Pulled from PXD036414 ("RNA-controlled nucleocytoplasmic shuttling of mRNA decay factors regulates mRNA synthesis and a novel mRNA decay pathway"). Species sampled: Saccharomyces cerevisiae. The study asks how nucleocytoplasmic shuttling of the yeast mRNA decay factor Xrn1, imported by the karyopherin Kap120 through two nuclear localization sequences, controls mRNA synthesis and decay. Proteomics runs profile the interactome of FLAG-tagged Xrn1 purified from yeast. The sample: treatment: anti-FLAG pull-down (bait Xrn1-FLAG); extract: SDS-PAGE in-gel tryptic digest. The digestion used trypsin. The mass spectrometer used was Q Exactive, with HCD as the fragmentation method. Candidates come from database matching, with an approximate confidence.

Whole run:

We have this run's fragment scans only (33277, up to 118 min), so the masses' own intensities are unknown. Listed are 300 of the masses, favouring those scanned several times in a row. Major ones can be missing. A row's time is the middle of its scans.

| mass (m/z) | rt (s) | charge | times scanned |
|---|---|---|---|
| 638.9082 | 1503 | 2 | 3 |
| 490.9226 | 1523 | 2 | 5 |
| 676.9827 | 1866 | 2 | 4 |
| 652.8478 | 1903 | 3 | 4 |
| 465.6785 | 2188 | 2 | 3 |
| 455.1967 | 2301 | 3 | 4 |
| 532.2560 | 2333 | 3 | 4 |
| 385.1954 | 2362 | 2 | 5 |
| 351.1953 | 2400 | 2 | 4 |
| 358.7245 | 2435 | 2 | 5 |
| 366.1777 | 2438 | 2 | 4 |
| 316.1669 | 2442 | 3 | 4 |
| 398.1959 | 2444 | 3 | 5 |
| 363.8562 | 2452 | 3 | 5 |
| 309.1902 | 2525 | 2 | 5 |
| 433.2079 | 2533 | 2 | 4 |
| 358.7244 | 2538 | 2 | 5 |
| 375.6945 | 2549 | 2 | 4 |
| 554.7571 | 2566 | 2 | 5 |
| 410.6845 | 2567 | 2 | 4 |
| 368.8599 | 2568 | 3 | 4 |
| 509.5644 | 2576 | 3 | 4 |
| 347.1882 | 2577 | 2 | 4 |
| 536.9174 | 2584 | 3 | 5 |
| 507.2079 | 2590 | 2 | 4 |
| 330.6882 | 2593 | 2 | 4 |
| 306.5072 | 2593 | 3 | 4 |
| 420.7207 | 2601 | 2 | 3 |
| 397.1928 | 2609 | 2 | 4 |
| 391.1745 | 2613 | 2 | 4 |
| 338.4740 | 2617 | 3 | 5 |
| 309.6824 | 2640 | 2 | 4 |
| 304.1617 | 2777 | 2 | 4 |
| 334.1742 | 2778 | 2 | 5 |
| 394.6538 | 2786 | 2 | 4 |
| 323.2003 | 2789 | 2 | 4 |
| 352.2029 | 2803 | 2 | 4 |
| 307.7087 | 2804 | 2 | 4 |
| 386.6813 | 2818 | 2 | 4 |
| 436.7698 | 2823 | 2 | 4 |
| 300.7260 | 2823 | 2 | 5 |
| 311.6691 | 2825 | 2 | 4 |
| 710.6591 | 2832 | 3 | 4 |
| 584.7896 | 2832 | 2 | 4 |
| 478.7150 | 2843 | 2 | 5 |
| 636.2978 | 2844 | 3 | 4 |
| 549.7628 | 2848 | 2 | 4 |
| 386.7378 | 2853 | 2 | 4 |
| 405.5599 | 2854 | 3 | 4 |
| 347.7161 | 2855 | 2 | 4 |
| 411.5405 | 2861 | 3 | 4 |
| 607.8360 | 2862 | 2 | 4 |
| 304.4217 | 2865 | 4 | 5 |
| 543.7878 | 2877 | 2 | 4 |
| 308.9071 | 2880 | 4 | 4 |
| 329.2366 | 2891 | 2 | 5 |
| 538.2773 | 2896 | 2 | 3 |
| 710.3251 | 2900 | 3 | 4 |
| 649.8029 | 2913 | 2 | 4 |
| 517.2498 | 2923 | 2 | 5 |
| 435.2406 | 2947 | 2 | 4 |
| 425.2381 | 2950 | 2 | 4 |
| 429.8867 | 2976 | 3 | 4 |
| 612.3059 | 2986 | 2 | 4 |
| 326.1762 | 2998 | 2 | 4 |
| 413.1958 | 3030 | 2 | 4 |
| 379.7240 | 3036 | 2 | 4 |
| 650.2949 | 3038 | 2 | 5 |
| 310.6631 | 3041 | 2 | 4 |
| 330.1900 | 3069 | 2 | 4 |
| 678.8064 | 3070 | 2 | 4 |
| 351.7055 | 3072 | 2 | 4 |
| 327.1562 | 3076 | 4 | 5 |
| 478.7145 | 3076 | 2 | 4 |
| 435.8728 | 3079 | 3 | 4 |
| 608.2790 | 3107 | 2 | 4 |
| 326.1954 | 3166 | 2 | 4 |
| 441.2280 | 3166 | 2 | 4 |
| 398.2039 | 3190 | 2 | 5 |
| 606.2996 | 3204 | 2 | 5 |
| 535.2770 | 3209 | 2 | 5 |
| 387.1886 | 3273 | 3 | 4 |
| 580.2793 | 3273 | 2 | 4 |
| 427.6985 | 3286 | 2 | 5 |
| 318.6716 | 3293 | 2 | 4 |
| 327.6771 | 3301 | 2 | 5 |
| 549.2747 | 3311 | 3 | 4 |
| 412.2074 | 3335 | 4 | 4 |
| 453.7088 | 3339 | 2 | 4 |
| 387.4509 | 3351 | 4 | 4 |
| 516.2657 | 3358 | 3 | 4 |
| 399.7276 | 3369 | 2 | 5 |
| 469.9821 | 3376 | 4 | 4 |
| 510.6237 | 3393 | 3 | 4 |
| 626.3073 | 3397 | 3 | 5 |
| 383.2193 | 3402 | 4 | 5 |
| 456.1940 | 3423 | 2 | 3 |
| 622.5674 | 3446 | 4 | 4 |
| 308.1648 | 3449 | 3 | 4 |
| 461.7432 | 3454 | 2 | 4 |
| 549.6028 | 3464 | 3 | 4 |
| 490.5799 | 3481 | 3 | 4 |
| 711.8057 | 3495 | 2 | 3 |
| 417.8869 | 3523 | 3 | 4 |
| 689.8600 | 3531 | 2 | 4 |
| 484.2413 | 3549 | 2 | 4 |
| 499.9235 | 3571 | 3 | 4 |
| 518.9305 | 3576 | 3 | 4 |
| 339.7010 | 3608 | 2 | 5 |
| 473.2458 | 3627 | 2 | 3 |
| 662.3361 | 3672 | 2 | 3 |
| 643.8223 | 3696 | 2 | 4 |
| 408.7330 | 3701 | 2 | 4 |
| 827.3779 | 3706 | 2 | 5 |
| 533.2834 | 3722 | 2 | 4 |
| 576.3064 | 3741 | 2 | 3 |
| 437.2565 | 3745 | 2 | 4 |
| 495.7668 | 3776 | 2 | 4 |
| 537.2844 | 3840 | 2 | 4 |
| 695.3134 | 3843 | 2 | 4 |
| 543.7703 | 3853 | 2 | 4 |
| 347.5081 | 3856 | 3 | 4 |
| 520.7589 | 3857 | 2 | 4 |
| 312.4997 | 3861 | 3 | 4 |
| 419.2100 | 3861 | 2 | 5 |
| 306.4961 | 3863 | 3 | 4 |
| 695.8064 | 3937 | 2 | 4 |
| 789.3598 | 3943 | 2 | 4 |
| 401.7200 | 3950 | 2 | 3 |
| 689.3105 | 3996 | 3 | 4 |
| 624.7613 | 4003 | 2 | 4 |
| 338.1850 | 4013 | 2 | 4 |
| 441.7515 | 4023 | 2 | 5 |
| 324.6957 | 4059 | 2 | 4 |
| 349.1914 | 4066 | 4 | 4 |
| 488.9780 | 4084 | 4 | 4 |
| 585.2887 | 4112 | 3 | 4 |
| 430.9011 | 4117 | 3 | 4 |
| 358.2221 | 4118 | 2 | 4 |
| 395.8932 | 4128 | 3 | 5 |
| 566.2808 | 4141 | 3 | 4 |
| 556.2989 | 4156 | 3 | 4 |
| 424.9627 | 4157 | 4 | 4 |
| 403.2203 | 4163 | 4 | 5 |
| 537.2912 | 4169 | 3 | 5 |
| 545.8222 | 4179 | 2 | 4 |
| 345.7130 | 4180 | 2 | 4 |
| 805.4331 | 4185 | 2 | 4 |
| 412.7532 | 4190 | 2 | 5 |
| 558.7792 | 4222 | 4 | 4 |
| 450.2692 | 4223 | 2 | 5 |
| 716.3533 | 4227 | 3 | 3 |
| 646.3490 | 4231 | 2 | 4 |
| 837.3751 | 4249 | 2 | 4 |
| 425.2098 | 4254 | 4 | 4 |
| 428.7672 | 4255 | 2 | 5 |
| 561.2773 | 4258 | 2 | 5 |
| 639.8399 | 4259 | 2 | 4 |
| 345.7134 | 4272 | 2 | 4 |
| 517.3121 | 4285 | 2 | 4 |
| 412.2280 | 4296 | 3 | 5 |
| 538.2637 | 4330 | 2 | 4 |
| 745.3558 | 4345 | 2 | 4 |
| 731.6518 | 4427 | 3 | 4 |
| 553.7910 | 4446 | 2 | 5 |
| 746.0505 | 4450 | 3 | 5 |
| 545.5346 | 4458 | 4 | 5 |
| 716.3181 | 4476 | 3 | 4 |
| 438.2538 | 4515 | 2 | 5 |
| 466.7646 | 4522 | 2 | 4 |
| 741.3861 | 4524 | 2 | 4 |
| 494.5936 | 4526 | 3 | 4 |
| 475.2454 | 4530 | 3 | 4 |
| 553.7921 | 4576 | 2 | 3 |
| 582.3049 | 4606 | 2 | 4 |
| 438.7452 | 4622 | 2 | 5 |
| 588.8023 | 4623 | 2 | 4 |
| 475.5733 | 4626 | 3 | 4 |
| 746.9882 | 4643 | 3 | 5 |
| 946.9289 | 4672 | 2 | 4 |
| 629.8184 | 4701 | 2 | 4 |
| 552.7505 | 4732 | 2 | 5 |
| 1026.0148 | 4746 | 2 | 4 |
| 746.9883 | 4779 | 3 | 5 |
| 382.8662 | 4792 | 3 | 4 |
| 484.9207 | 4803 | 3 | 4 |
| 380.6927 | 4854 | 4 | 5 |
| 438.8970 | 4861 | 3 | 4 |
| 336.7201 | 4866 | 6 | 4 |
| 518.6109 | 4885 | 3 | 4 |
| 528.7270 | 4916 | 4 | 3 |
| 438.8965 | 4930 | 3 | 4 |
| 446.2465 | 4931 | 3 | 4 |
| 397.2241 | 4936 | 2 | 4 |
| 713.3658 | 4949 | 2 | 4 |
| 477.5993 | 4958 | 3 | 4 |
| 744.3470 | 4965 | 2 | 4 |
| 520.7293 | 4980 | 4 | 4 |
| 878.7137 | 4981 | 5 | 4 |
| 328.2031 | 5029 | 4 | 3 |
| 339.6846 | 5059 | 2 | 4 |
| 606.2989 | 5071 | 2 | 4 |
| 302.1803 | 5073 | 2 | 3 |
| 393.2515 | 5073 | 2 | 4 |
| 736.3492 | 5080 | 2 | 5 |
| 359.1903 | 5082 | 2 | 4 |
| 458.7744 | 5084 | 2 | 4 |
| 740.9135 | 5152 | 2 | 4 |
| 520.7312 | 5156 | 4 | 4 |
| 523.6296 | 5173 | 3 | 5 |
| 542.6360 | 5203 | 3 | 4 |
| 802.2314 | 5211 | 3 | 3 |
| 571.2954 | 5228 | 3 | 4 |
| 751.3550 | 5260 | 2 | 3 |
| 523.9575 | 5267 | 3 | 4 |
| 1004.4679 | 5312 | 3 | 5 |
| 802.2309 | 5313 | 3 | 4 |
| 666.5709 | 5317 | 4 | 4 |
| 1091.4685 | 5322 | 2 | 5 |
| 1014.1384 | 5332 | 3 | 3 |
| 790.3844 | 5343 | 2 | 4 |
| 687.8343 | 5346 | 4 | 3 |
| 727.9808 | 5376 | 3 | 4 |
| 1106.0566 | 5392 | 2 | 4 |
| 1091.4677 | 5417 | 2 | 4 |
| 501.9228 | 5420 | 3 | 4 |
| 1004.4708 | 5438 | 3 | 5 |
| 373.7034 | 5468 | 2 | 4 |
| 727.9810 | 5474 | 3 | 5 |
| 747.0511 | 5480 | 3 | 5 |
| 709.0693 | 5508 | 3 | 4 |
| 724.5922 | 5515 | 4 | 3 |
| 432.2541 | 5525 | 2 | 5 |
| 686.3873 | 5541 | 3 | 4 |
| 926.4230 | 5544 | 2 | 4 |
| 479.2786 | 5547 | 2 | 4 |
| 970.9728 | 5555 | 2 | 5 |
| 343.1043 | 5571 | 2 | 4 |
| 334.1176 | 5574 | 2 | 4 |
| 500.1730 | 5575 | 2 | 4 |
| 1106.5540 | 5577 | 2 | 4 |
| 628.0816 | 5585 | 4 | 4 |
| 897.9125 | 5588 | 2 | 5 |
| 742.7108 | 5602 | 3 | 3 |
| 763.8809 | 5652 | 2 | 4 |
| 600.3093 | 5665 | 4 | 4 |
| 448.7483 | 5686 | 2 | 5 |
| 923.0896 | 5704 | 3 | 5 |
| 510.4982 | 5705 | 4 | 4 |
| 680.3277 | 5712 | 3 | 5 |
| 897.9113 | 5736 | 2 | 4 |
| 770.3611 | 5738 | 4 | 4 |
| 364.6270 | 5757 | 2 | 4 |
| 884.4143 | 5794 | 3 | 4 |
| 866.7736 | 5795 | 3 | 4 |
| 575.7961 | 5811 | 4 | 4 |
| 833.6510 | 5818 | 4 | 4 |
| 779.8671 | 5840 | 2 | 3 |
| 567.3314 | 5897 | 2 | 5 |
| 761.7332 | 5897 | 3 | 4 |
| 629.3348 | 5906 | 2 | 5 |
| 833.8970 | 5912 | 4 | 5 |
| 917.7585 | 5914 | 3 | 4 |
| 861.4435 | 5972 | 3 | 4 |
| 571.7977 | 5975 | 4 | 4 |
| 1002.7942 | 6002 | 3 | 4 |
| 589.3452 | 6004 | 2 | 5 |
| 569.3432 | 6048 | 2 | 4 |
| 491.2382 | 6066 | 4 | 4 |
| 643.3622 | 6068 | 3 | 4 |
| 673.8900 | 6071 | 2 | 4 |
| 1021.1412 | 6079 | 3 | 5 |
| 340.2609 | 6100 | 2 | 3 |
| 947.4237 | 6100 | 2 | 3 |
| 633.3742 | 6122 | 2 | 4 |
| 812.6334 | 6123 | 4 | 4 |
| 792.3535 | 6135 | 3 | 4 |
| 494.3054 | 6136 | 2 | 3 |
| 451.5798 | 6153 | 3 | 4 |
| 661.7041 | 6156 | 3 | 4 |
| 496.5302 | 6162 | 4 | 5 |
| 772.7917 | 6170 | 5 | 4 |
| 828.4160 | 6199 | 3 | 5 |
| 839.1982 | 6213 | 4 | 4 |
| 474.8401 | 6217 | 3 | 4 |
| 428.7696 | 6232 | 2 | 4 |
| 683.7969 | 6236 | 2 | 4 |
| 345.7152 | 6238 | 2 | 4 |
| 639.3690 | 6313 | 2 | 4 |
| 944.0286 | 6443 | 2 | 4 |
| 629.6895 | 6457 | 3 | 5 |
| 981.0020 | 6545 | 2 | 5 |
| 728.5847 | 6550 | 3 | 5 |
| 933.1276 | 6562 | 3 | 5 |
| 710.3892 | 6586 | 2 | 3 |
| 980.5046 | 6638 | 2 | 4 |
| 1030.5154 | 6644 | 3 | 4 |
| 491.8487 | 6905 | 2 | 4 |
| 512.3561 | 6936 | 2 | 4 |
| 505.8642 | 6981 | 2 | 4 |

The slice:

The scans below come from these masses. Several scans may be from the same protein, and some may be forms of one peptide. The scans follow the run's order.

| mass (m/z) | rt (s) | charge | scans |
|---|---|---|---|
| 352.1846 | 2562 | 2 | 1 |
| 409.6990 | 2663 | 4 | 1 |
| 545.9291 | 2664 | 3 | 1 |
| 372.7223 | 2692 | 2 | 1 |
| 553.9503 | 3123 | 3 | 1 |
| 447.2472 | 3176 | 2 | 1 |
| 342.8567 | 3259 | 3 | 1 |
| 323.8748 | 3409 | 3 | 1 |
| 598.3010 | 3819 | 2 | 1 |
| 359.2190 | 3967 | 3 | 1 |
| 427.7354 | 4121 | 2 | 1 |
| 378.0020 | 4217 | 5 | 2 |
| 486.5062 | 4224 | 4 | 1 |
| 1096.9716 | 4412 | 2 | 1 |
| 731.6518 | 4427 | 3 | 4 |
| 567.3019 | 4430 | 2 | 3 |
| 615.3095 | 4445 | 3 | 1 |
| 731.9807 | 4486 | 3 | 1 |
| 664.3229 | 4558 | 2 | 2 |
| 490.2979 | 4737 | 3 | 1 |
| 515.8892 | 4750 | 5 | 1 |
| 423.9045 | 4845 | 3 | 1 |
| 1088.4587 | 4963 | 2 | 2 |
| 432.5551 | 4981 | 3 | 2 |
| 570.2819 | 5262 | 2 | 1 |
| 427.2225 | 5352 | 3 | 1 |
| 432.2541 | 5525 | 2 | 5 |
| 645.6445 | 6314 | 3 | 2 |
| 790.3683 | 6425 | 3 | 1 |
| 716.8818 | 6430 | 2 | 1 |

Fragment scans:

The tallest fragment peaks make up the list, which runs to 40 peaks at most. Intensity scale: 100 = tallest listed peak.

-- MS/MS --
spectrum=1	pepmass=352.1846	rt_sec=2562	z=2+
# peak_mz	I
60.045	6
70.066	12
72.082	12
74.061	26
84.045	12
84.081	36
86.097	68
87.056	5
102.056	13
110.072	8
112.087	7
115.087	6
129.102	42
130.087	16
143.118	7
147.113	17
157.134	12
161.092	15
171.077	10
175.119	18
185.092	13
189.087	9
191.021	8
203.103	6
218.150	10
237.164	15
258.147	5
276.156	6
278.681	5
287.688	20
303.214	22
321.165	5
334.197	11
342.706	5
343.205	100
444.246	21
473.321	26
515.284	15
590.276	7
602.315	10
Putative peptide: TSAPEAK (99%)
Protein: Dihydrolipoyllysine-residue acetyltransferase component of pyruvate dehydrogenase complex, mitochondrial (LAT1, P12695)
Fragment annotation: 60.045 (imm. S) | 70.066 (imm. P) | 74.061 (a1) | 84.045 (imm. E-H2O) | 84.081 (imm. K-NH3) | 102.056 (imm. E) | 129.102 (y1-H2O) | 130.087 (y1-NH3) | 147.113 (y1) | 161.092 (a2) | 171.077 (b2-H2O) | 189.087 (b2) | 218.150 (y2) | 258.147 (y5++) | 444.246 (y4) | 515.284 (y5) | 602.315 (y6)

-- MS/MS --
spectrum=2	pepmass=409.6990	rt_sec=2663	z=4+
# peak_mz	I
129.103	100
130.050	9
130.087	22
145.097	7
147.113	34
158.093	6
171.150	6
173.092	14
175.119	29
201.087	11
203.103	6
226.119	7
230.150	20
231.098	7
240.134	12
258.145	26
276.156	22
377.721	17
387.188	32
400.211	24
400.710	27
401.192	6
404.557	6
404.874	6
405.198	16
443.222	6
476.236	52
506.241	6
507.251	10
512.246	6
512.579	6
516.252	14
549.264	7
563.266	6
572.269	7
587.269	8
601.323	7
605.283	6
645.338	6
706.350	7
Putative peptide: TKTEEEKNAEAEEK (99%)
Protein: Nucleolar complex protein 14 (NOP14, Q99207)
Fragment annotation: 129.103 (y1-H2O) | 130.087 (y1-NH3) | 147.113 (y1) | 173.092 (int AE-CO) | 201.087 (int AE) | 203.103 (y3++) | 230.150 (b2) | 231.098 (int TE) | 258.145 (y2-H2O) | 276.156 (y2) | 387.188 (y3-H2O) | 405.198 (y3) | 443.222 (int EKNA) | 476.236 (y4) | 507.251 (b9-H2O++) | 512.246 (y13+++) | 512.579 (y13+++ isotope) | 516.252 (b9++) | 587.269 (y5-H2O) | 605.283 (y5)

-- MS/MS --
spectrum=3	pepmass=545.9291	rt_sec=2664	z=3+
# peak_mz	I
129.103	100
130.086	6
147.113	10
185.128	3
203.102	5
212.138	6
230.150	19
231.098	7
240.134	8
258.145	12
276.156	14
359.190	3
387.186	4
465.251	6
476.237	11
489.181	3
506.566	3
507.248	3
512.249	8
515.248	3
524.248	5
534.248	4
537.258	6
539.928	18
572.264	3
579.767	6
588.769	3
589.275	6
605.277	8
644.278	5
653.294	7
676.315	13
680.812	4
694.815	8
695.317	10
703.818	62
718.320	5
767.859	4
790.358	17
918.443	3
Same neutral mass as scan 2, in a different charge state and at about the same time. Shared peaks include that scan's b2, y1, y2, y3++, y4 and y5.
Putative peptide: TKTEEEKNAEAEEK (99%)
Protein: Nucleolar complex protein 14 (NOP14, Q99207)
Fragment annotation: 129.103 (y1-H2O) | 130.086 (y1-NH3) | 147.113 (y1) | 203.102 (y3++) | 212.138 (b2-H2O) | 230.150 (b2) | 231.098 (int TE) | 258.145 (y2-H2O) | 276.156 (y2) | 359.190 (int KTE) | 387.186 (y3-H2O) | 476.237 (y4) | 489.181 (int TEEE) | 507.248 (b9-H2O++) | 515.248 (y9-H2O++) | 524.248 (y9++) | 539.928 (parent-H2O+++) | 572.264 (b5-NH3) | 579.767 (y10-H2O++) | 588.769 (y10++) | 589.275 (b5) | 605.277 (y5) | 644.278 (y11-H2O++) | 653.294 (y11++) | 676.315 (y6) | 680.812 (b12++) | 694.815 (y12-H2O++) | 695.317 (y12-NH3++) | 703.818 (y12++) | 718.320 (b6) | 767.859 (y13++) | 790.358 (y7) | 918.443 (y8)

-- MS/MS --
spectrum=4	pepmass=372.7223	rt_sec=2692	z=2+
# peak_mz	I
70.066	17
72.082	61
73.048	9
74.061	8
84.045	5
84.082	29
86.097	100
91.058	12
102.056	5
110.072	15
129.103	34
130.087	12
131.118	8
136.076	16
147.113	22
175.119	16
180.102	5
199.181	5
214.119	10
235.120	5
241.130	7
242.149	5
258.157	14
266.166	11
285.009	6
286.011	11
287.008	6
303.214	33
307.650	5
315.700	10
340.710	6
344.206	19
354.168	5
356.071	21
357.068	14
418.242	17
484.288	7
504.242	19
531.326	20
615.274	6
Putative peptide: GGVIDKR (99%)
Protein: Nucleolar complex protein 14 (NOP14, Q99207)
Fragment annotation: 72.082 (imm. V) | 84.082 (imm. K-NH3) | 86.097 (imm. L/I) | 175.119 (y1) | 214.119 (b3) | 266.166 (y4++) | 303.214 (y2) | 315.700 (y5++) | 418.242 (y3) | 531.326 (y4)

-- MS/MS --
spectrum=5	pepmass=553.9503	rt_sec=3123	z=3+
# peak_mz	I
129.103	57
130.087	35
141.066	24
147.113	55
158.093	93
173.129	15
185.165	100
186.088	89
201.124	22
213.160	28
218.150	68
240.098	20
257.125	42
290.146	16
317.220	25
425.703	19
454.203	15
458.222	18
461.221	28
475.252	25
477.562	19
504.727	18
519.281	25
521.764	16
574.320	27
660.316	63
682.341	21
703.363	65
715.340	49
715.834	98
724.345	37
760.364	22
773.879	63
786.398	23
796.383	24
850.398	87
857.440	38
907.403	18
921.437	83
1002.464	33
Putative peptide: IVQHEEKNYSDVAK (99%)
Protein: Low-affinity Fe(2+) transport protein (FET4, P40988)
Fragment annotation: 129.103 (y1-H2O) | 130.087 (y1-NH3) | 147.113 (y1) | 185.165 (a2) | 201.124 (y2-NH3) | 213.160 (b2) | 218.150 (y2) | 317.220 (y3) | 519.281 (y5) | 660.316 (y11++) | 682.341 (y6) | 715.340 (y12-H2O++) | 715.834 (y12-NH3++) | 724.345 (y12++) | 773.879 (y13++) | 796.383 (y7)
Apparently also in the isolation window: NAAM(+15.99)EVQEAK [z=2] - 186.088 (b2) | 257.125 (b3) | 475.252 (y4) | 574.320 (y5) | 703.363 (y6) | 850.398 (y7) | 921.437 (y8)

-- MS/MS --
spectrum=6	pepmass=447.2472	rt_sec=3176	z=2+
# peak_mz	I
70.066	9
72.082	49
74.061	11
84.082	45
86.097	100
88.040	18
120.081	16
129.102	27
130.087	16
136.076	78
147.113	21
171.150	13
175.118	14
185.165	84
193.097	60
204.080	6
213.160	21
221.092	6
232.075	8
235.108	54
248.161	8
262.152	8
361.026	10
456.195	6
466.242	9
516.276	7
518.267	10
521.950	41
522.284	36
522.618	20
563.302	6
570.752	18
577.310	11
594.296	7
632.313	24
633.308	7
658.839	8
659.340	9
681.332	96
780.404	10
Putative peptide: IVSQYQR (98%)
Protein: Nucleolar complex protein 14 (NOP14, Q99207)
Fragment annotation: 72.082 (imm. V) | 86.097 (imm. L/I) | 136.076 (imm. Y) | 175.118 (y1) | 185.165 (a2) | 213.160 (b2) | 466.242 (y3) | 594.296 (y4) | 681.332 (y5) | 780.404 (y6)

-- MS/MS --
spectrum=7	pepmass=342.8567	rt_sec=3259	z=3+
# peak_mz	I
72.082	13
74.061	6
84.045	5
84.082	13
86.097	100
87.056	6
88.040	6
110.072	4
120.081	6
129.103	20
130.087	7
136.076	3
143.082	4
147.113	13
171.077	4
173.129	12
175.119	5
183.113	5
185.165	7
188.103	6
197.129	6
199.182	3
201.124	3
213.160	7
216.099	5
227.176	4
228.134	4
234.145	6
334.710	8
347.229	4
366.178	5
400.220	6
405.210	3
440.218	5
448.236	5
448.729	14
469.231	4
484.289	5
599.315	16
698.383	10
Putative peptide: INTVDHLSK (99%)
Protein: U3 small nucleolar RNA-associated protein 9 (UTP9, P38882)
Fragment annotation: 72.082 (imm. V) | 74.061 (y1++) | 84.082 (imm. K-NH3) | 86.097 (imm. L/I) | 87.056 (imm. N) | 88.040 (imm. D) | 110.072 (imm. H) | 129.103 (y1-H2O) | 130.087 (y1-NH3) | 147.113 (y1) | 173.129 (int TV-CO) | 183.113 (int TV-H2O) | 188.103 (int NT-CO) | 201.124 (int TV) | 216.099 (int NT) | 228.134 (b2) | 234.145 (y2) | 347.229 (y3) | 366.178 (int DHL) | 400.220 (y7++) | 448.236 (y8-H2O++) | 448.729 (y8-NH3++) | 484.289 (y4) | 599.315 (y5) | 698.383 (y6)

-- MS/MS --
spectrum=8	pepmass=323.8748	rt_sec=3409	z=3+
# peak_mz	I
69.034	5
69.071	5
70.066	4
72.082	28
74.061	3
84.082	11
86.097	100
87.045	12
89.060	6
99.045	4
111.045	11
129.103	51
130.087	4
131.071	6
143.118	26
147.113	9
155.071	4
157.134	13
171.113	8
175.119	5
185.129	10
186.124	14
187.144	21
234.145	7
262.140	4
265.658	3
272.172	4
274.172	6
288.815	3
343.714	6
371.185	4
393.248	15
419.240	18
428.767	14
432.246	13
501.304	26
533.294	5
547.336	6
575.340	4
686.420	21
Putative peptide: IAVGKPGISK (99%)
Protein: Nucleolar complex protein 14 (NOP14, Q99207)
Fragment annotation: 70.066 (imm. P) | 72.082 (imm. V) | 74.061 (y1++) | 84.082 (imm. K-NH3) | 86.097 (imm. L/I) | 129.103 (y1-H2O) | 130.087 (y1-NH3) | 143.118 (int AV-CO) | 147.113 (y1) | 157.134 (a2) | 171.113 (int AV) | 185.129 (b2) | 186.124 (int GK) | 234.145 (y2) | 343.714 (y7++) | 393.248 (y8++) | 428.767 (y9++) | 501.304 (y5) | 686.420 (y7)

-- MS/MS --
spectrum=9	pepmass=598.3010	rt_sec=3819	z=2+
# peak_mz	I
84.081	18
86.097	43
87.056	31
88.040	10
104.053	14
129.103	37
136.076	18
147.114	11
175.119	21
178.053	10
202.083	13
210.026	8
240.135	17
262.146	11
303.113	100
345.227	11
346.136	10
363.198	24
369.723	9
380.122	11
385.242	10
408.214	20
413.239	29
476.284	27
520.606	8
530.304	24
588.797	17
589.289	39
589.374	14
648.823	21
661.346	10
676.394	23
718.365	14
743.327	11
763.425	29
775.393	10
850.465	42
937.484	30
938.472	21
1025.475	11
Putative peptide: GSNSSSSLLTSR (99%)
Protein: Sphingoid long chain base kinase 5 (LCB5, Q06147)
Fragment annotation: 86.097 (imm. L/I) | 87.056 (imm. N) | 175.119 (y1) | 346.136 (b4) | 363.198 (y3) | 476.284 (y4) | 589.289 (parent-H2O++) | 589.374 (y5) | 676.394 (y6) | 763.425 (y7) | 850.465 (y8) | 937.484 (y9)

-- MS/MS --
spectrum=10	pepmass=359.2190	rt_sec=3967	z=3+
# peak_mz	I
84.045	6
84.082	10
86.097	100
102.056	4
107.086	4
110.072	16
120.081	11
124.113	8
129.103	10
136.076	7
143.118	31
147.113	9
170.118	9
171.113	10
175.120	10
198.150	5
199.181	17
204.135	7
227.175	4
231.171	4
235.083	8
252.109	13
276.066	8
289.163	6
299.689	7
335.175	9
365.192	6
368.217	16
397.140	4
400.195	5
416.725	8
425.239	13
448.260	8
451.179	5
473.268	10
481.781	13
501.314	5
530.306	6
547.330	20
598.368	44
Putative peptide: LLNHPNVLR (99%)
Protein: Serine/threonine-protein kinase GIN4 (GIN4, Q12263)
Fragment annotation: 86.097 (imm. L/I) | 110.072 (imm. H) | 175.120 (y1) | 199.181 (a2) | 227.175 (b2) | 252.109 (int NH) | 299.689 (y5++) | 365.192 (int LNH) | 368.217 (y6++) | 416.725 (y7-NH3++) | 425.239 (y7++) | 473.268 (y8-NH3++) | 481.781 (y8++) | 501.314 (y4) | 598.368 (y5)

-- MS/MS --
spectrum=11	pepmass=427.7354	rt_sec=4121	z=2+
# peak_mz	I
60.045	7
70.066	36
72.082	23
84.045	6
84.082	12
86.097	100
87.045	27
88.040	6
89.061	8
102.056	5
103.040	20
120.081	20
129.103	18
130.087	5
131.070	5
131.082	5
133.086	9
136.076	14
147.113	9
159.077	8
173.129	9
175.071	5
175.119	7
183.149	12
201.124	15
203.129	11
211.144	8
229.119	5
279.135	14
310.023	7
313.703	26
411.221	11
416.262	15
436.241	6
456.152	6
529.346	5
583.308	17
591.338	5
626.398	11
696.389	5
Putative peptide: ASIFSTTK (98%)
Protein: Serine/threonine-protein kinase GIN4 (GIN4, Q12263)
Fragment annotation: 60.045 (imm. S) | 84.082 (imm. K-NH3) | 86.097 (imm. L/I) | 120.081 (imm. F) | 129.103 (y1-H2O) | 130.087 (y1-NH3) | 131.082 (a2) | 147.113 (y1) | 159.077 (b2) | 436.241 (y4) | 583.308 (y5) | 696.389 (y6)

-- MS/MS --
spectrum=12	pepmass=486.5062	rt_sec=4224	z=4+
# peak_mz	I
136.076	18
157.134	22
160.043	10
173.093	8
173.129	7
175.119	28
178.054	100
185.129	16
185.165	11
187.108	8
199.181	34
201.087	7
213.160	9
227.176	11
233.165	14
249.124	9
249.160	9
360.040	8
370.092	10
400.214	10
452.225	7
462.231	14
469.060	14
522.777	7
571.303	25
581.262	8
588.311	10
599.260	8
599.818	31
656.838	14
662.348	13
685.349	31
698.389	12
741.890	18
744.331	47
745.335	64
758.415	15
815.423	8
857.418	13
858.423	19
Putative peptide: IAEFLGNPGARPDVH(+57.02)HR (30%) or IAEFLGNPGARPDVHH(+57.02)R (25%) or IAEFLGNPGARPD(+57.02)VHHR (15%)
The doubt is over which residue is modified.
Protein: Low-affinity Fe(2+) transport protein (FET4, P40988), if the peptide is right
Fragment annotation (first sequence): 157.134 (a2) | 175.119 (y1) | 185.129 (b2) | 400.214 (y10+++) | 522.777 (y8++) | 599.818 (y10++) | 656.838 (y11++) | 685.349 (y12++) | 741.890 (y13++) | 815.423 (y14++)

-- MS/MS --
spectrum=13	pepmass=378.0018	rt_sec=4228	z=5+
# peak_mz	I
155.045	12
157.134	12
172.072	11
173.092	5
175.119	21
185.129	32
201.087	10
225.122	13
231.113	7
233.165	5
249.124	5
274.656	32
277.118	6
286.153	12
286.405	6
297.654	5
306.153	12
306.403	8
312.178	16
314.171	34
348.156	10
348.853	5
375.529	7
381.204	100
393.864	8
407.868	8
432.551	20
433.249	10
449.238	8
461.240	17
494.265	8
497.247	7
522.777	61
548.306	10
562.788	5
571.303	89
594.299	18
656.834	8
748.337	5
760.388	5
Putative peptide: IAEFLGNPGARPDVHHR (99%)
Protein: Low-affinity Fe(2+) transport protein (FET4, P40988)
Fragment annotation: 157.134 (a2) | 172.072 (int GN) | 173.092 (int AE-CO) | 175.119 (y1) | 185.129 (b2) | 201.087 (int AE) | 225.122 (y3++) | 249.124 (int EF-CO) | 274.656 (y4++) | 277.118 (int EF) | 312.178 (y2) | 314.171 (b3) | 348.156 (int AEF) | 348.853 (y9+++) | 381.204 (y10+++) | 449.238 (y3) | 461.240 (b4) | 494.265 (y8++) | 522.777 (y9++) | 548.306 (y4) | 562.788 (y10-NH3++) | 571.303 (y10++) | 594.299 (int PGARPD) | 656.834 (y12++) | 760.388 (y6)

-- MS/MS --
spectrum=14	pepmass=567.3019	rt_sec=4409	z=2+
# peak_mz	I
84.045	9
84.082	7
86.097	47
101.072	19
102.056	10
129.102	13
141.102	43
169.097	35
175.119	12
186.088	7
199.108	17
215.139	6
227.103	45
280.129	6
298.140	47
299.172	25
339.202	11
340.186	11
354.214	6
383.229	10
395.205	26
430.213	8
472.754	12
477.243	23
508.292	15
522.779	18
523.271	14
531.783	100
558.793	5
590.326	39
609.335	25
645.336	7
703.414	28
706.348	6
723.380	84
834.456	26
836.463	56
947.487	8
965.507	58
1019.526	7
Putative peptide: APEINTIGYR (99%)
Protein: Low-affinity Fe(2+) transport protein (FET4, P40988)
Fragment annotation: 84.045 (imm. E-H2O) | 86.097 (imm. L/I) | 102.056 (imm. E) | 141.102 (a2) | 169.097 (b2) | 175.119 (y1) | 199.108 (int PE-CO) | 215.139 (int TI) | 227.103 (int PE) | 280.129 (b3-H2O) | 298.140 (b3) | 340.186 (int PEI) | 395.205 (y3) | 508.292 (y4) | 522.779 (y9-H2O++) | 523.271 (y9-NH3++) | 531.783 (y9++) | 558.793 (parent-NH3++) | 609.335 (y5) | 706.348 (y6-NH3) | 723.380 (y6) | 836.463 (y7) | 947.487 (y8-H2O) | 965.507 (y8)
Apparently also in the isolation window: LGQMIISQSR [z=2] - 299.172 (b3) | 430.213 (b4) | 477.243 (y4) | 590.326 (y5) | 703.414 (y6) | 834.456 (y7) | 1019.526 (y9)

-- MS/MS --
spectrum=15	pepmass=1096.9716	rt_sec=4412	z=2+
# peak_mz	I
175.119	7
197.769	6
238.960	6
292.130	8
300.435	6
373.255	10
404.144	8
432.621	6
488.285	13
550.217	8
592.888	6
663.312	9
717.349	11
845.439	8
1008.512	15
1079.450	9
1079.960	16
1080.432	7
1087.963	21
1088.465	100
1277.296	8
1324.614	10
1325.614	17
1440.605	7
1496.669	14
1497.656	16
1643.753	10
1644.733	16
Putative peptide: QYEEFGDSNDYKNDDVVR (99%)
Protein: Low-affinity Fe(2+) transport protein (FET4, P40988)
Fragment annotation: 175.119 (y1) | 292.130 (b2) | 373.255 (y3) | 404.144 (b3-NH3) | 488.285 (y4) | 550.217 (b4) | 717.349 (y6) | 845.439 (y7) | 1008.512 (y8) | 1087.963 (parent-H2O++) | 1088.465 (parent-NH3++) | 1324.614 (y11) | 1496.669 (y13) | 1643.753 (y14)

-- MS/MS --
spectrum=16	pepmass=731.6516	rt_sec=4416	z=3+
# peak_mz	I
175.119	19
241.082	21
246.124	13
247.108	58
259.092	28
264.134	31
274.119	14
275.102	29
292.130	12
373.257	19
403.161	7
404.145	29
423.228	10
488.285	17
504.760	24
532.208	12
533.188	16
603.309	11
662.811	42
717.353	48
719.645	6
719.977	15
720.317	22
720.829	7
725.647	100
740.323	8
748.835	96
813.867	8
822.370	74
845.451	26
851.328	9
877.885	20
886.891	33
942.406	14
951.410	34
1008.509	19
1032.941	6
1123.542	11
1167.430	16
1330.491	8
Same neutral mass as scan 15, in a different charge state and at about the same time. Recurring here: that scan's b2, y1, y3, y4, y6, y7 and y8.
Putative peptide: QYEEFGDSNDYKNDDVVR (99%)
Protein: Low-affinity Fe(2+) transport protein (FET4, P40988)
Fragment annotation: 175.119 (y1) | 241.082 (int EE-H2O) | 259.092 (int EE) | 264.134 (a2) | 274.119 (b2-H2O) | 275.102 (b2-NH3) | 292.130 (b2) | 373.257 (y3) | 403.161 (b3-H2O) | 404.145 (b3-NH3) | 423.228 (y7++) | 488.285 (y4) | 504.760 (y8++) | 532.208 (b4-H2O) | 533.188 (b4-NH3) | 603.309 (y5) | 662.811 (y11++) | 717.353 (y6) | 720.317 (y12++) | 725.647 (parent-H2O+++) | 740.323 (y13-NH3++) | 748.835 (y13++) | 822.370 (y14++) | 845.451 (y7) | 851.328 (b7-H2O) | 877.885 (y15-H2O++) | 886.891 (y15++) | 942.406 (y16-H2O++) | 951.410 (y16++) | 1008.509 (y8) | 1032.941 (y17++) | 1123.542 (y9) | 1167.430 (b10-H2O) | 1330.491 (b11-H2O)

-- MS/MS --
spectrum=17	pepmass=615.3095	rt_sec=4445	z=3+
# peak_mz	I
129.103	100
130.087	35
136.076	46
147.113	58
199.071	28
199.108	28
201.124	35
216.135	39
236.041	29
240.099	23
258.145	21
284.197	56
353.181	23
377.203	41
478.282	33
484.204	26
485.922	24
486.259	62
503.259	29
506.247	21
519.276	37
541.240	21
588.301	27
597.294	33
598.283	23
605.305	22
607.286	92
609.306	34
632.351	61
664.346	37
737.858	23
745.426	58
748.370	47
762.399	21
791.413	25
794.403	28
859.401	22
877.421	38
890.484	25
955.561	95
Putative peptide: QQLM(+15.99)STHEQILIC(+71.04)GR (35%)
Protein: Low-affinity Fe(2+) transport protein (FET4, P40988), if the peptide is right
Fragment annotation: 240.099 (b2-NH3) | 353.181 (b3-NH3) | 519.276 (y4) | 541.240 (b9-H2O++) | 598.283 (b10-NH3++) | 609.306 (parent-H2O+++) | 632.351 (y5) | 664.346 (y11++) | 737.858 (y12++) | 745.426 (y6) | 762.399 (y13-CH4SO++) | 794.403 (y13++)

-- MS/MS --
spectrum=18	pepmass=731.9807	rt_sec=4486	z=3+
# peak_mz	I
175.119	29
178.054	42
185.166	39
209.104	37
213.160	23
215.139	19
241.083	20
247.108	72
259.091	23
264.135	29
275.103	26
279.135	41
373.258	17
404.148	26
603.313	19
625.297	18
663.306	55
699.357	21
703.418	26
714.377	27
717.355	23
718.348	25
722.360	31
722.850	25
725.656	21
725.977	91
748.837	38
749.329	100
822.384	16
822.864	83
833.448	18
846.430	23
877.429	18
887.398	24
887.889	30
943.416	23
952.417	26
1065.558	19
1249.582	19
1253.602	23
Relative to scan 16, this peptide measures about 0.99 Da heavier. The peaks in common include that scan's y1, y3 and y5. Moved by the same mass, divided by the ion's charge: scan 16's y6 to 718.348, y7 to 846.430, y11++ to 663.306, y13++ to 749.329, y14++ to 822.864.
Putative peptide: QYEEFGDSNDYKN(+0.98)DDVVR (85%) or QYEEFGDSN(+0.98)DYKNDDVVR (10%)
The doubt is over which residue is modified.
Protein: Low-affinity Fe(2+) transport protein (FET4, P40988)
Fragment annotation (first sequence): 175.119 (y1) | 241.083 (int EE-H2O) | 259.091 (int EE) | 264.135 (a2) | 275.103 (b2-NH3) | 373.258 (y3) | 404.148 (b3-NH3) | 603.313 (y5) | 663.306 (y11++) | 718.348 (y6) | 725.977 (parent-H2O+++) | 749.329 (y13++) | 822.864 (y14++) | 846.430 (y7)

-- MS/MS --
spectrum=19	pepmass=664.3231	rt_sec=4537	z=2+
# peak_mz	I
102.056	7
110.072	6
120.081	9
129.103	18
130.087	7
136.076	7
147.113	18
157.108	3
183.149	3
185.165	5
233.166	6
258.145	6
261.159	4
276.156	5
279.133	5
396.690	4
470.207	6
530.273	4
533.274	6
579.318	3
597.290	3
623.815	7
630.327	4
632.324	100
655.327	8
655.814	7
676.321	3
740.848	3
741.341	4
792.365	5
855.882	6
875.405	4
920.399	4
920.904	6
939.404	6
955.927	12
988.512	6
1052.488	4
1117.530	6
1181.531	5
Putative peptide: RFPEVM(+31.99)M(+15.99)LEK (90%)
Protein: Low-affinity Fe(2+) transport protein (FET4, P40988)
Fragment annotation: 102.056 (imm. E) | 120.081 (imm. F) | 129.103 (y1-H2O) | 130.087 (y1-NH3) | 147.113 (y1) | 258.145 (y2-H2O) | 276.156 (y2) | 396.690 (b6++) | 470.207 (b7++) | 530.273 (b4) | 632.324 (parent-CH4SO++) | 655.814 (parent-NH3++) | 792.365 (b6) | 875.405 (b7-CH4SO) | 939.404 (b7) | 1052.488 (b8) | 1117.530 (b9-CH4SO) | 1181.531 (b9)

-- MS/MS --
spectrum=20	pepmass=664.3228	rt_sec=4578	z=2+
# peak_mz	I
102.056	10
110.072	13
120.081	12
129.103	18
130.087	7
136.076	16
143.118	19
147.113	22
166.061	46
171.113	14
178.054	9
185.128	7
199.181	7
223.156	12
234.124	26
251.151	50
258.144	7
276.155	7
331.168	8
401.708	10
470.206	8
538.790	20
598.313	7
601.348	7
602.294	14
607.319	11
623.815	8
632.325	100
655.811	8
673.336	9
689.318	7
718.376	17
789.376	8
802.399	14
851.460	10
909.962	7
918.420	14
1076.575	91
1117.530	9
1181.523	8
Putative peptide: RFPEVM(+15.99)M(+31.99)LEK (35%)
Protein: Low-affinity Fe(2+) transport protein (FET4, P40988), if the peptide is right
Fragment annotation: 102.056 (imm. E) | 120.081 (imm. F) | 129.103 (y1-H2O) | 130.087 (y1-NH3) | 147.113 (y1) | 258.144 (y2-H2O) | 276.155 (y2) | 470.206 (b7++) | 632.325 (parent-CH4SO++) | 655.811 (parent-NH3++) | 1117.530 (b9-CH4SO) | 1181.523 (b9)

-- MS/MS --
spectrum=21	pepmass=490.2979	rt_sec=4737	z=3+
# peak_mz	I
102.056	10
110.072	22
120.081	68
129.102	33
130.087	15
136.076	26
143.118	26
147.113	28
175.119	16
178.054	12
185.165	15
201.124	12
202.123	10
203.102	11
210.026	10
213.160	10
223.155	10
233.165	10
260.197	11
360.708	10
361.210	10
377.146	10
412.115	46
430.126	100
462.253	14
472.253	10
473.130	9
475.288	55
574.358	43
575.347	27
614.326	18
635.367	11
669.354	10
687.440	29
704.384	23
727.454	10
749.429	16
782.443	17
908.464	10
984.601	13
Putative peptide: IDKQPSILVGGTLK (99%)
Protein: Nuclear protein STH1/NPS1 (STH1, P32597)
Fragment annotation: 129.102 (y1-H2O) | 130.087 (y1-NH3) | 147.113 (y1) | 201.124 (a2) | 260.197 (y2) | 475.288 (y5) | 574.358 (y6) | 669.354 (b6) | 687.440 (y7) | 782.443 (b7) | 984.601 (y10)

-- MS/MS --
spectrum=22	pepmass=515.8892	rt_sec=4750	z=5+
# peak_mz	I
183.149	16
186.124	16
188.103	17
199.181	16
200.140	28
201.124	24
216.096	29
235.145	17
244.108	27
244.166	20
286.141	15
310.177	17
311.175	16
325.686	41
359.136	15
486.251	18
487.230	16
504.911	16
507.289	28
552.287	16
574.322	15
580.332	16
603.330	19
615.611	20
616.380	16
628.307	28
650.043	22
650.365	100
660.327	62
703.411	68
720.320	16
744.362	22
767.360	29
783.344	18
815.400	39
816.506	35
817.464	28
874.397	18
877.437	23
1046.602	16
Putative peptide: FTEHIPLALQNHKPVSIPTHAPK (60%)
Protein: Nucleolar complex protein 14 (NOP14, Q99207), if the peptide is right
Fragment annotation: 244.166 (y2) | 325.686 (y6++) | 628.307 (b5) | 650.043 (y18+++) | 650.365 (y6) | 1046.602 (y10)

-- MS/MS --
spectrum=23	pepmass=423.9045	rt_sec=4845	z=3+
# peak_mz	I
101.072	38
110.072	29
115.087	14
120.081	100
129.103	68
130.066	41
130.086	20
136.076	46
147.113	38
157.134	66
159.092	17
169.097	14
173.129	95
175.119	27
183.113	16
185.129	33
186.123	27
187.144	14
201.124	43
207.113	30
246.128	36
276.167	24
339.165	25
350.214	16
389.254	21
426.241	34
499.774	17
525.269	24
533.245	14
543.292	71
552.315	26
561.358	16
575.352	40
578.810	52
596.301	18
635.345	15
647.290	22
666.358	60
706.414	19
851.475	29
Putative peptide: LASFK(+57.02)NYLTR (90%)
Protein: Low-affinity Fe(2+) transport protein (FET4, P40988)
Fragment annotation: 120.081 (imm. F) | 136.076 (imm. Y) | 157.134 (a2) | 175.119 (y1) | 185.129 (b2) | 186.123 (y3-H2O++) | 276.167 (y2) | 389.254 (y3) | 426.241 (y6++) | 499.774 (y7++) | 543.292 (y8++) | 552.315 (y4) | 578.810 (y9++) | 666.358 (y5) | 851.475 (y6)

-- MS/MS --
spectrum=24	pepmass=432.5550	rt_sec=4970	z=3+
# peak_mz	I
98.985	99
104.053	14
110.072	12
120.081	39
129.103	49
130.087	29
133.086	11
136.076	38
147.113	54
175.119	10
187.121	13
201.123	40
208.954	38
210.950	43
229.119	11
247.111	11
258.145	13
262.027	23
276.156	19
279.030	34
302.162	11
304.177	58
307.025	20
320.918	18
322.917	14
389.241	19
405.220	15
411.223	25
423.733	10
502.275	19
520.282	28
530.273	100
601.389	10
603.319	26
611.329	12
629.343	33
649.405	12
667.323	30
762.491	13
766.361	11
Compared with scan 19, the neutral mass is about 31.99 Da lighter. Shared peaks include scan 19's b4, y1 and y2.
Putative peptide: RFPEVM(+15.99)MLEK (95%)
Protein: Low-affinity Fe(2+) transport protein (FET4, P40988)
Fragment annotation: 104.053 (imm. M) | 120.081 (imm. F) | 129.103 (y1-H2O) | 130.087 (y1-NH3) | 147.113 (y1) | 201.123 (int EV-CO) | 229.119 (int EV) | 247.111 (int VM(+15.99)) | 258.145 (y2-H2O) | 276.156 (y2) | 304.177 (b2) | 389.241 (y3) | 411.223 (parent-CH4SO+++) | 502.275 (y4-H2O) | 520.282 (y4) | 530.273 (b4) | 603.319 (y5-CH4SO) | 611.329 (b5-H2O) | 629.343 (b5) | 667.323 (y5)

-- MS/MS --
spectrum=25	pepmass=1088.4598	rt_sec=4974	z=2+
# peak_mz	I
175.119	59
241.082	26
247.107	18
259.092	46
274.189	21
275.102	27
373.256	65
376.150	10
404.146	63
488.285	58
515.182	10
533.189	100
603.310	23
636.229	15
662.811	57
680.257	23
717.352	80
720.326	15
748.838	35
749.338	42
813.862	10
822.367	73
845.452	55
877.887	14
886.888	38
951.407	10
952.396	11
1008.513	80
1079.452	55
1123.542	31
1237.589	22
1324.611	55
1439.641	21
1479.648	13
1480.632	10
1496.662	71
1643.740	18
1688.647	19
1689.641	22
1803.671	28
Compared with scan 15, the neutral mass is about 17.02 Da lighter. Shared peaks include that scan's y3, y4, y6, y7, y8, y11, y13 and y14. Shifted by that mass: scan 15's b2 to 275.102, b4 to 533.189.
Putative peptide: (-17.03)-QYEEFGDSNDYKNDDVVR (99%)
Protein: Low-affinity Fe(2+) transport protein (FET4, P40988)
Fragment annotation: 175.119 (y1) | 241.082 (int EE-H2O) | 247.107 (a2) | 259.092 (int EE) | 274.189 (y2) | 275.102 (b2) | 373.256 (y3) | 376.150 (a3) | 404.146 (b3) | 488.285 (y4) | 515.182 (b4-H2O) | 533.189 (b4) | 603.310 (y5) | 662.811 (y11++) | 680.257 (b5) | 717.352 (y6) | 720.326 (y12++) | 748.838 (y13++) | 749.338 (y13++ isotope) | 813.862 (y14-NH3++) | 822.367 (y14++) | 845.452 (y7) | 877.887 (y15-H2O++) | 886.888 (y15++) | 951.407 (y16++) | 1008.513 (y8) | 1079.452 (parent-H2O++) | 1123.542 (y9) | 1237.589 (y10) | 1324.611 (y11) | 1439.641 (y12) | 1479.648 (y13-NH3) | 1496.662 (y13) | 1643.740 (y14) | 1688.647 (b14) | 1689.641 (b14 isotope) | 1803.671 (b15)

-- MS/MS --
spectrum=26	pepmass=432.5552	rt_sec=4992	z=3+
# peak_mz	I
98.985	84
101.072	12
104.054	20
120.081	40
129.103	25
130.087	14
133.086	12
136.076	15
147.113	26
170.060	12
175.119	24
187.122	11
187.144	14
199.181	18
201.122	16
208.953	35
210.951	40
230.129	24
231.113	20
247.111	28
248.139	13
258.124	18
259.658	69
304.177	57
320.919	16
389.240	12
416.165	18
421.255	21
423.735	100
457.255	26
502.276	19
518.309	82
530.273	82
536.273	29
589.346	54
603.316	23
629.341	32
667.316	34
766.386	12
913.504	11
Same precursor as scan 24 and at about the same time. A modification may sit on another residue here, which would move the fragments between the two sites. The peaks in common include that scan's b2, b4, b5, y1, y3 and y5.
Putative peptide: RFPEVMM(+15.99)LEK (95%)
Protein: Low-affinity Fe(2+) transport protein (FET4, P40988)
Fragment annotation: 104.054 (imm. M) | 120.081 (imm. F) | 129.103 (y1-H2O) | 130.087 (y1-NH3) | 147.113 (y1) | 304.177 (b2) | 389.240 (y3) | 502.276 (a4) | 530.273 (b4) | 536.273 (y4) | 603.316 (y5-CH4SO) | 629.341 (b5) | 667.316 (y5) | 766.386 (y6)

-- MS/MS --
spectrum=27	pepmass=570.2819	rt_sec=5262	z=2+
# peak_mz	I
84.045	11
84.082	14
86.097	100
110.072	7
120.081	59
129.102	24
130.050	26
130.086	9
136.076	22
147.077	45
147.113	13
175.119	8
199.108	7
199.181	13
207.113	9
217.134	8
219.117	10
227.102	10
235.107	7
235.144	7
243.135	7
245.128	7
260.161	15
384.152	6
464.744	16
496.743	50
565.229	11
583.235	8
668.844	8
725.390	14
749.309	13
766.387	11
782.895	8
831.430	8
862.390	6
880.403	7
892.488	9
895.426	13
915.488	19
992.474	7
Putative peptide: FPEVMM(+15.99)LEK (50%) or FPEVM(+15.99)MLEK (40%)
The doubt is over which residue is modified.
Protein: Low-affinity Fe(2+) transport protein (FET4, P40988)
Fragment annotation (first sequence): 84.045 (imm. E-H2O) | 84.082 (imm. K-NH3) | 86.097 (imm. L/I) | 120.081 (imm. F) | 129.102 (y1-H2O) | 130.086 (y1-NH3) | 147.113 (y1) | 199.108 (int PE-CO) | 217.134 (a2) | 227.102 (int PE) | 243.135 (int LE) | 245.128 (b2) | 464.744 (y8-CH4SO++) | 496.743 (y8++) | 766.387 (y6) | 831.430 (y7-CH4SO) | 895.426 (y7) | 992.474 (y8)

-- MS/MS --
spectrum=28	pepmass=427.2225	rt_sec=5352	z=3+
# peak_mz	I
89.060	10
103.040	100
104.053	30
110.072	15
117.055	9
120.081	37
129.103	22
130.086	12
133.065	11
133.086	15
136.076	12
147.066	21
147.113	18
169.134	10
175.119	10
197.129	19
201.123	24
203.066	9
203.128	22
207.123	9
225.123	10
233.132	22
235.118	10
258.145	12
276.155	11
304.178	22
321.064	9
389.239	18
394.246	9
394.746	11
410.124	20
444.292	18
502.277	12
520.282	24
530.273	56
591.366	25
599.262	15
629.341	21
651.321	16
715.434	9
Against scan 24, the neutral mass is about 16.00 Da lighter. The peaks in common include that scan's b2, b4, b5, y1, y2, y3 and y4. Moved by the same mass: that scan's y5 to 651.321.
Putative peptide: RFPEVMMLEK (99%)
Protein: Low-affinity Fe(2+) transport protein (FET4, P40988)
Fragment annotation: 104.053 (imm. M) | 120.081 (imm. F) | 129.103 (y1-H2O) | 130.086 (y1-NH3) | 147.113 (y1) | 258.145 (y2-H2O) | 276.155 (y2) | 304.178 (b2) | 389.239 (y3) | 502.277 (a4) | 520.282 (y4) | 530.273 (b4) | 629.341 (b5) | 651.321 (y5)

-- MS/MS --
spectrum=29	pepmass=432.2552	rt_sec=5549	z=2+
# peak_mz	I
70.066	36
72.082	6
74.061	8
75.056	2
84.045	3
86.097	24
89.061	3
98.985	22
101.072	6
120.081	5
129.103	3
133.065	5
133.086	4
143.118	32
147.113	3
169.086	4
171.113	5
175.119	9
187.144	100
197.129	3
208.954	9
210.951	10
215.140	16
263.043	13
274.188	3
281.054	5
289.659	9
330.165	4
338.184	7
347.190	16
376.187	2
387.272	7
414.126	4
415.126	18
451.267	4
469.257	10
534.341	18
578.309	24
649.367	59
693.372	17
Putative peptide: TLDFLVR (99%)
Protein: Low-affinity Fe(2+) transport protein (FET4, P40988)
Fragment annotation: 72.082 (imm. V) | 74.061 (a1) | 86.097 (imm. L/I) | 120.081 (imm. F) | 175.119 (y1) | 187.144 (a2) | 197.129 (b2-H2O) | 215.140 (b2) | 274.188 (y2) | 330.165 (b3) | 376.187 (int LDF) | 387.272 (y3) | 534.341 (y4) | 649.367 (y5)

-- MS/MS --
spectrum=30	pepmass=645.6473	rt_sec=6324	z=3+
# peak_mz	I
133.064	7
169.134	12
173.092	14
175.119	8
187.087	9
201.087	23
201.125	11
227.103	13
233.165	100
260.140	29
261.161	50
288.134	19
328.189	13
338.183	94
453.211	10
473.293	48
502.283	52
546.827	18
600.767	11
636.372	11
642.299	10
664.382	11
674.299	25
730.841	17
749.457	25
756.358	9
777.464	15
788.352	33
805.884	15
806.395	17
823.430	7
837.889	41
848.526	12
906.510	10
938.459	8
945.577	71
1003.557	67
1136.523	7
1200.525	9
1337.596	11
Putative peptide: FLVDIFDM(+15.99)DEKIDYR (99%)
Protein: Low-affinity Fe(2+) transport protein (FET4, P40988)
Fragment annotation: 175.119 (y1) | 233.165 (a2) | 261.161 (b2) | 328.189 (int LVD) | 338.183 (y2) | 453.211 (y3) | 600.767 (y9++) | 642.299 (y10-CH4SO++) | 674.299 (y10++) | 730.841 (y11++) | 756.358 (y12-CH4SO++) | 788.352 (y12++) | 805.884 (y13-CH4SO++) | 823.430 (y6) | 837.889 (y13++) | 938.459 (y7) | 1136.523 (y9-CH4SO) | 1200.525 (y9)

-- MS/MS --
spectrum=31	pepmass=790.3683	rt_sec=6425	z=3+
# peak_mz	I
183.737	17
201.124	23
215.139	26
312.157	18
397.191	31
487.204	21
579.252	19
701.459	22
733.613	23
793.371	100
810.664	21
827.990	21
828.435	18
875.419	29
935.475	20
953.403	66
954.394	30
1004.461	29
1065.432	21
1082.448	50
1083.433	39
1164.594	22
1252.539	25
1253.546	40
Putative peptide: EDLELFQELGIEC(+57.02)PEEFSGK (90%)
Protein: Low-affinity Fe(2+) transport protein (FET4, P40988)
Fragment annotation: 397.191 (y7++) | 487.204 (b4) | 793.371 (y7) | 875.419 (b7) | 953.403 (y8) | 1004.461 (b8) | 1065.432 (y9-NH3) | 1082.448 (y9) | 1252.539 (y11)

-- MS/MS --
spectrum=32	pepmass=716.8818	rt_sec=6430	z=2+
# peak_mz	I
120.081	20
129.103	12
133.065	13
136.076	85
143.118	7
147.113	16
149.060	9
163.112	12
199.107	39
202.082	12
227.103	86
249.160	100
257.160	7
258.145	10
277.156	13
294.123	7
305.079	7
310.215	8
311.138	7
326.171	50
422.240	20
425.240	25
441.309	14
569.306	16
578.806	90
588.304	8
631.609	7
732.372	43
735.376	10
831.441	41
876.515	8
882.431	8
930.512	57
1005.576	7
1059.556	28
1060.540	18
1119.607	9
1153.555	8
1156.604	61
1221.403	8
Putative peptide: YIPEVVYFFQK (99%)
Protein: Nucleolar complex protein 14 (NOP14, Q99207)
Fragment annotation: 120.081 (imm. F) | 129.103 (y1-H2O) | 136.076 (imm. Y) | 147.113 (y1) | 199.107 (int PE-CO) | 227.103 (int PE) | 249.160 (a2) | 257.160 (y2-H2O) | 258.145 (y2-NH3) | 277.156 (b2) | 311.138 (int YF) | 326.171 (int PEV) | 422.240 (y3) | 425.240 (int PEVV) | 569.306 (y4) | 578.806 (y9++) | 588.304 (int PEVVY) | 732.372 (y5) | 735.376 (int PEVVYF) | 831.441 (y6) | 930.512 (y7) | 1059.556 (y8) | 1156.604 (y9)

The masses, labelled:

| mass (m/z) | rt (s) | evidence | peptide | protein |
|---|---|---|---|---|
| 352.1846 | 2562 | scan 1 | TSAPEAK | LAT1 |
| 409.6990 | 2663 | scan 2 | TKTEEEKNAEAEEK | NOP14 |
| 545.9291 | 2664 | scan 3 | TKTEEEKNAEAEEK | NOP14 |
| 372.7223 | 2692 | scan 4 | GGVIDKR | NOP14 |
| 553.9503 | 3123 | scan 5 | IVQHEEKNYSDVAK | FET4 |
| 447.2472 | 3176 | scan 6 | IVSQYQR | NOP14 |
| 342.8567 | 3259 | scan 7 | INTVDHLSK | UTP9 |
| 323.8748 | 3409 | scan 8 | IAVGKPGISK | NOP14 |
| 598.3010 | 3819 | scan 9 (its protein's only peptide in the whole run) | GSNSSSSLLTSR | LCB5 (rests on one peptide) |
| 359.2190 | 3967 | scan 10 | LLNHPNVLR | GIN4 |
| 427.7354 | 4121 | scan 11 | ASIFSTTK | GIN4 |
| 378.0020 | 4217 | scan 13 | IAEFLGNPGARPDVHHR | FET4 |
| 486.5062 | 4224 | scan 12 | IAEFLGNPGARPDVH(+57.02)HR (only a guess) | FET4, if the peptide is right |
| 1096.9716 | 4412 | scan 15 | QYEEFGDSNDYKNDDVVR | FET4 |
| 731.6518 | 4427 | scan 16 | QYEEFGDSNDYKNDDVVR | FET4 |
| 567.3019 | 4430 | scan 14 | APEINTIGYR | FET4 |
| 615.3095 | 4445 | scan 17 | QQLM(+15.99)STHEQILIC(+71.04)GR (only a guess) | FET4, if the peptide is right |
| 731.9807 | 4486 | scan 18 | QYEEFGDSNDYKN(+0.98)DDVVR (site uncertain) | FET4 |
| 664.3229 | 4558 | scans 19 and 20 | RFPEVM(+31.99)M(+15.99)LEK | FET4 |
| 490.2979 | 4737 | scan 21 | IDKQPSILVGGTLK | STH1 |
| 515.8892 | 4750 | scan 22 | FTEHIPLALQNHKPVSIPTHAPK (uncertain) | NOP14, if the peptide is right |
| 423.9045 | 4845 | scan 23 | LASFK(+57.02)NYLTR | FET4 |
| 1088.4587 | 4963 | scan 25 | (-17.03)-QYEEFGDSNDYKNDDVVR | FET4 |
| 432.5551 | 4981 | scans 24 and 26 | RFPEVMM(+15.99)LEK | FET4 |
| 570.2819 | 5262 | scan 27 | FPEVMM(+15.99)LEK (site uncertain) | FET4 |
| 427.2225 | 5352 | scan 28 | RFPEVMMLEK | FET4 |
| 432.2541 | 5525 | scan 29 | TLDFLVR | FET4 |
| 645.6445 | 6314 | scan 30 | FLVDIFDM(+15.99)DEKIDYR | FET4 |
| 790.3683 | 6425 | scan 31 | EDLELFQELGIEC(+57.02)PEEFSGK | FET4 |
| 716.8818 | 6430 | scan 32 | YIPEVVYFFQK | NOP14 |

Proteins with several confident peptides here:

- Scans 2, 3, 4, 6, 8 and 32: 5 peptides of Nucleolar complex protein 14 (NOP14, Q99207). These scans cover residues 79-88, 110-116, 289-302, 549-555 and 560-570 of its 810 residues. Scan 22 may belong here too.
- Scans 5, 13, 14, 15, 16, 18, 19, 23, 24, 25, 26, 27, 28, 29, 30 and 31: 10 peptides of Low-affinity Fe(2+) transport protein (FET4, P40988). These scans cover residues 4-20, 28-45, 86-92, 164-173, 306-320, 411-454 and 543-552 of its 552 residues. Scans 12, 17 and 20 may belong here too.
- Scans 10 and 11: 2 peptides of Serine/threonine-protein kinase GIN4 (GIN4, Q12263). These scans cover residues 87-95 and 482-489 of its 1142 residues.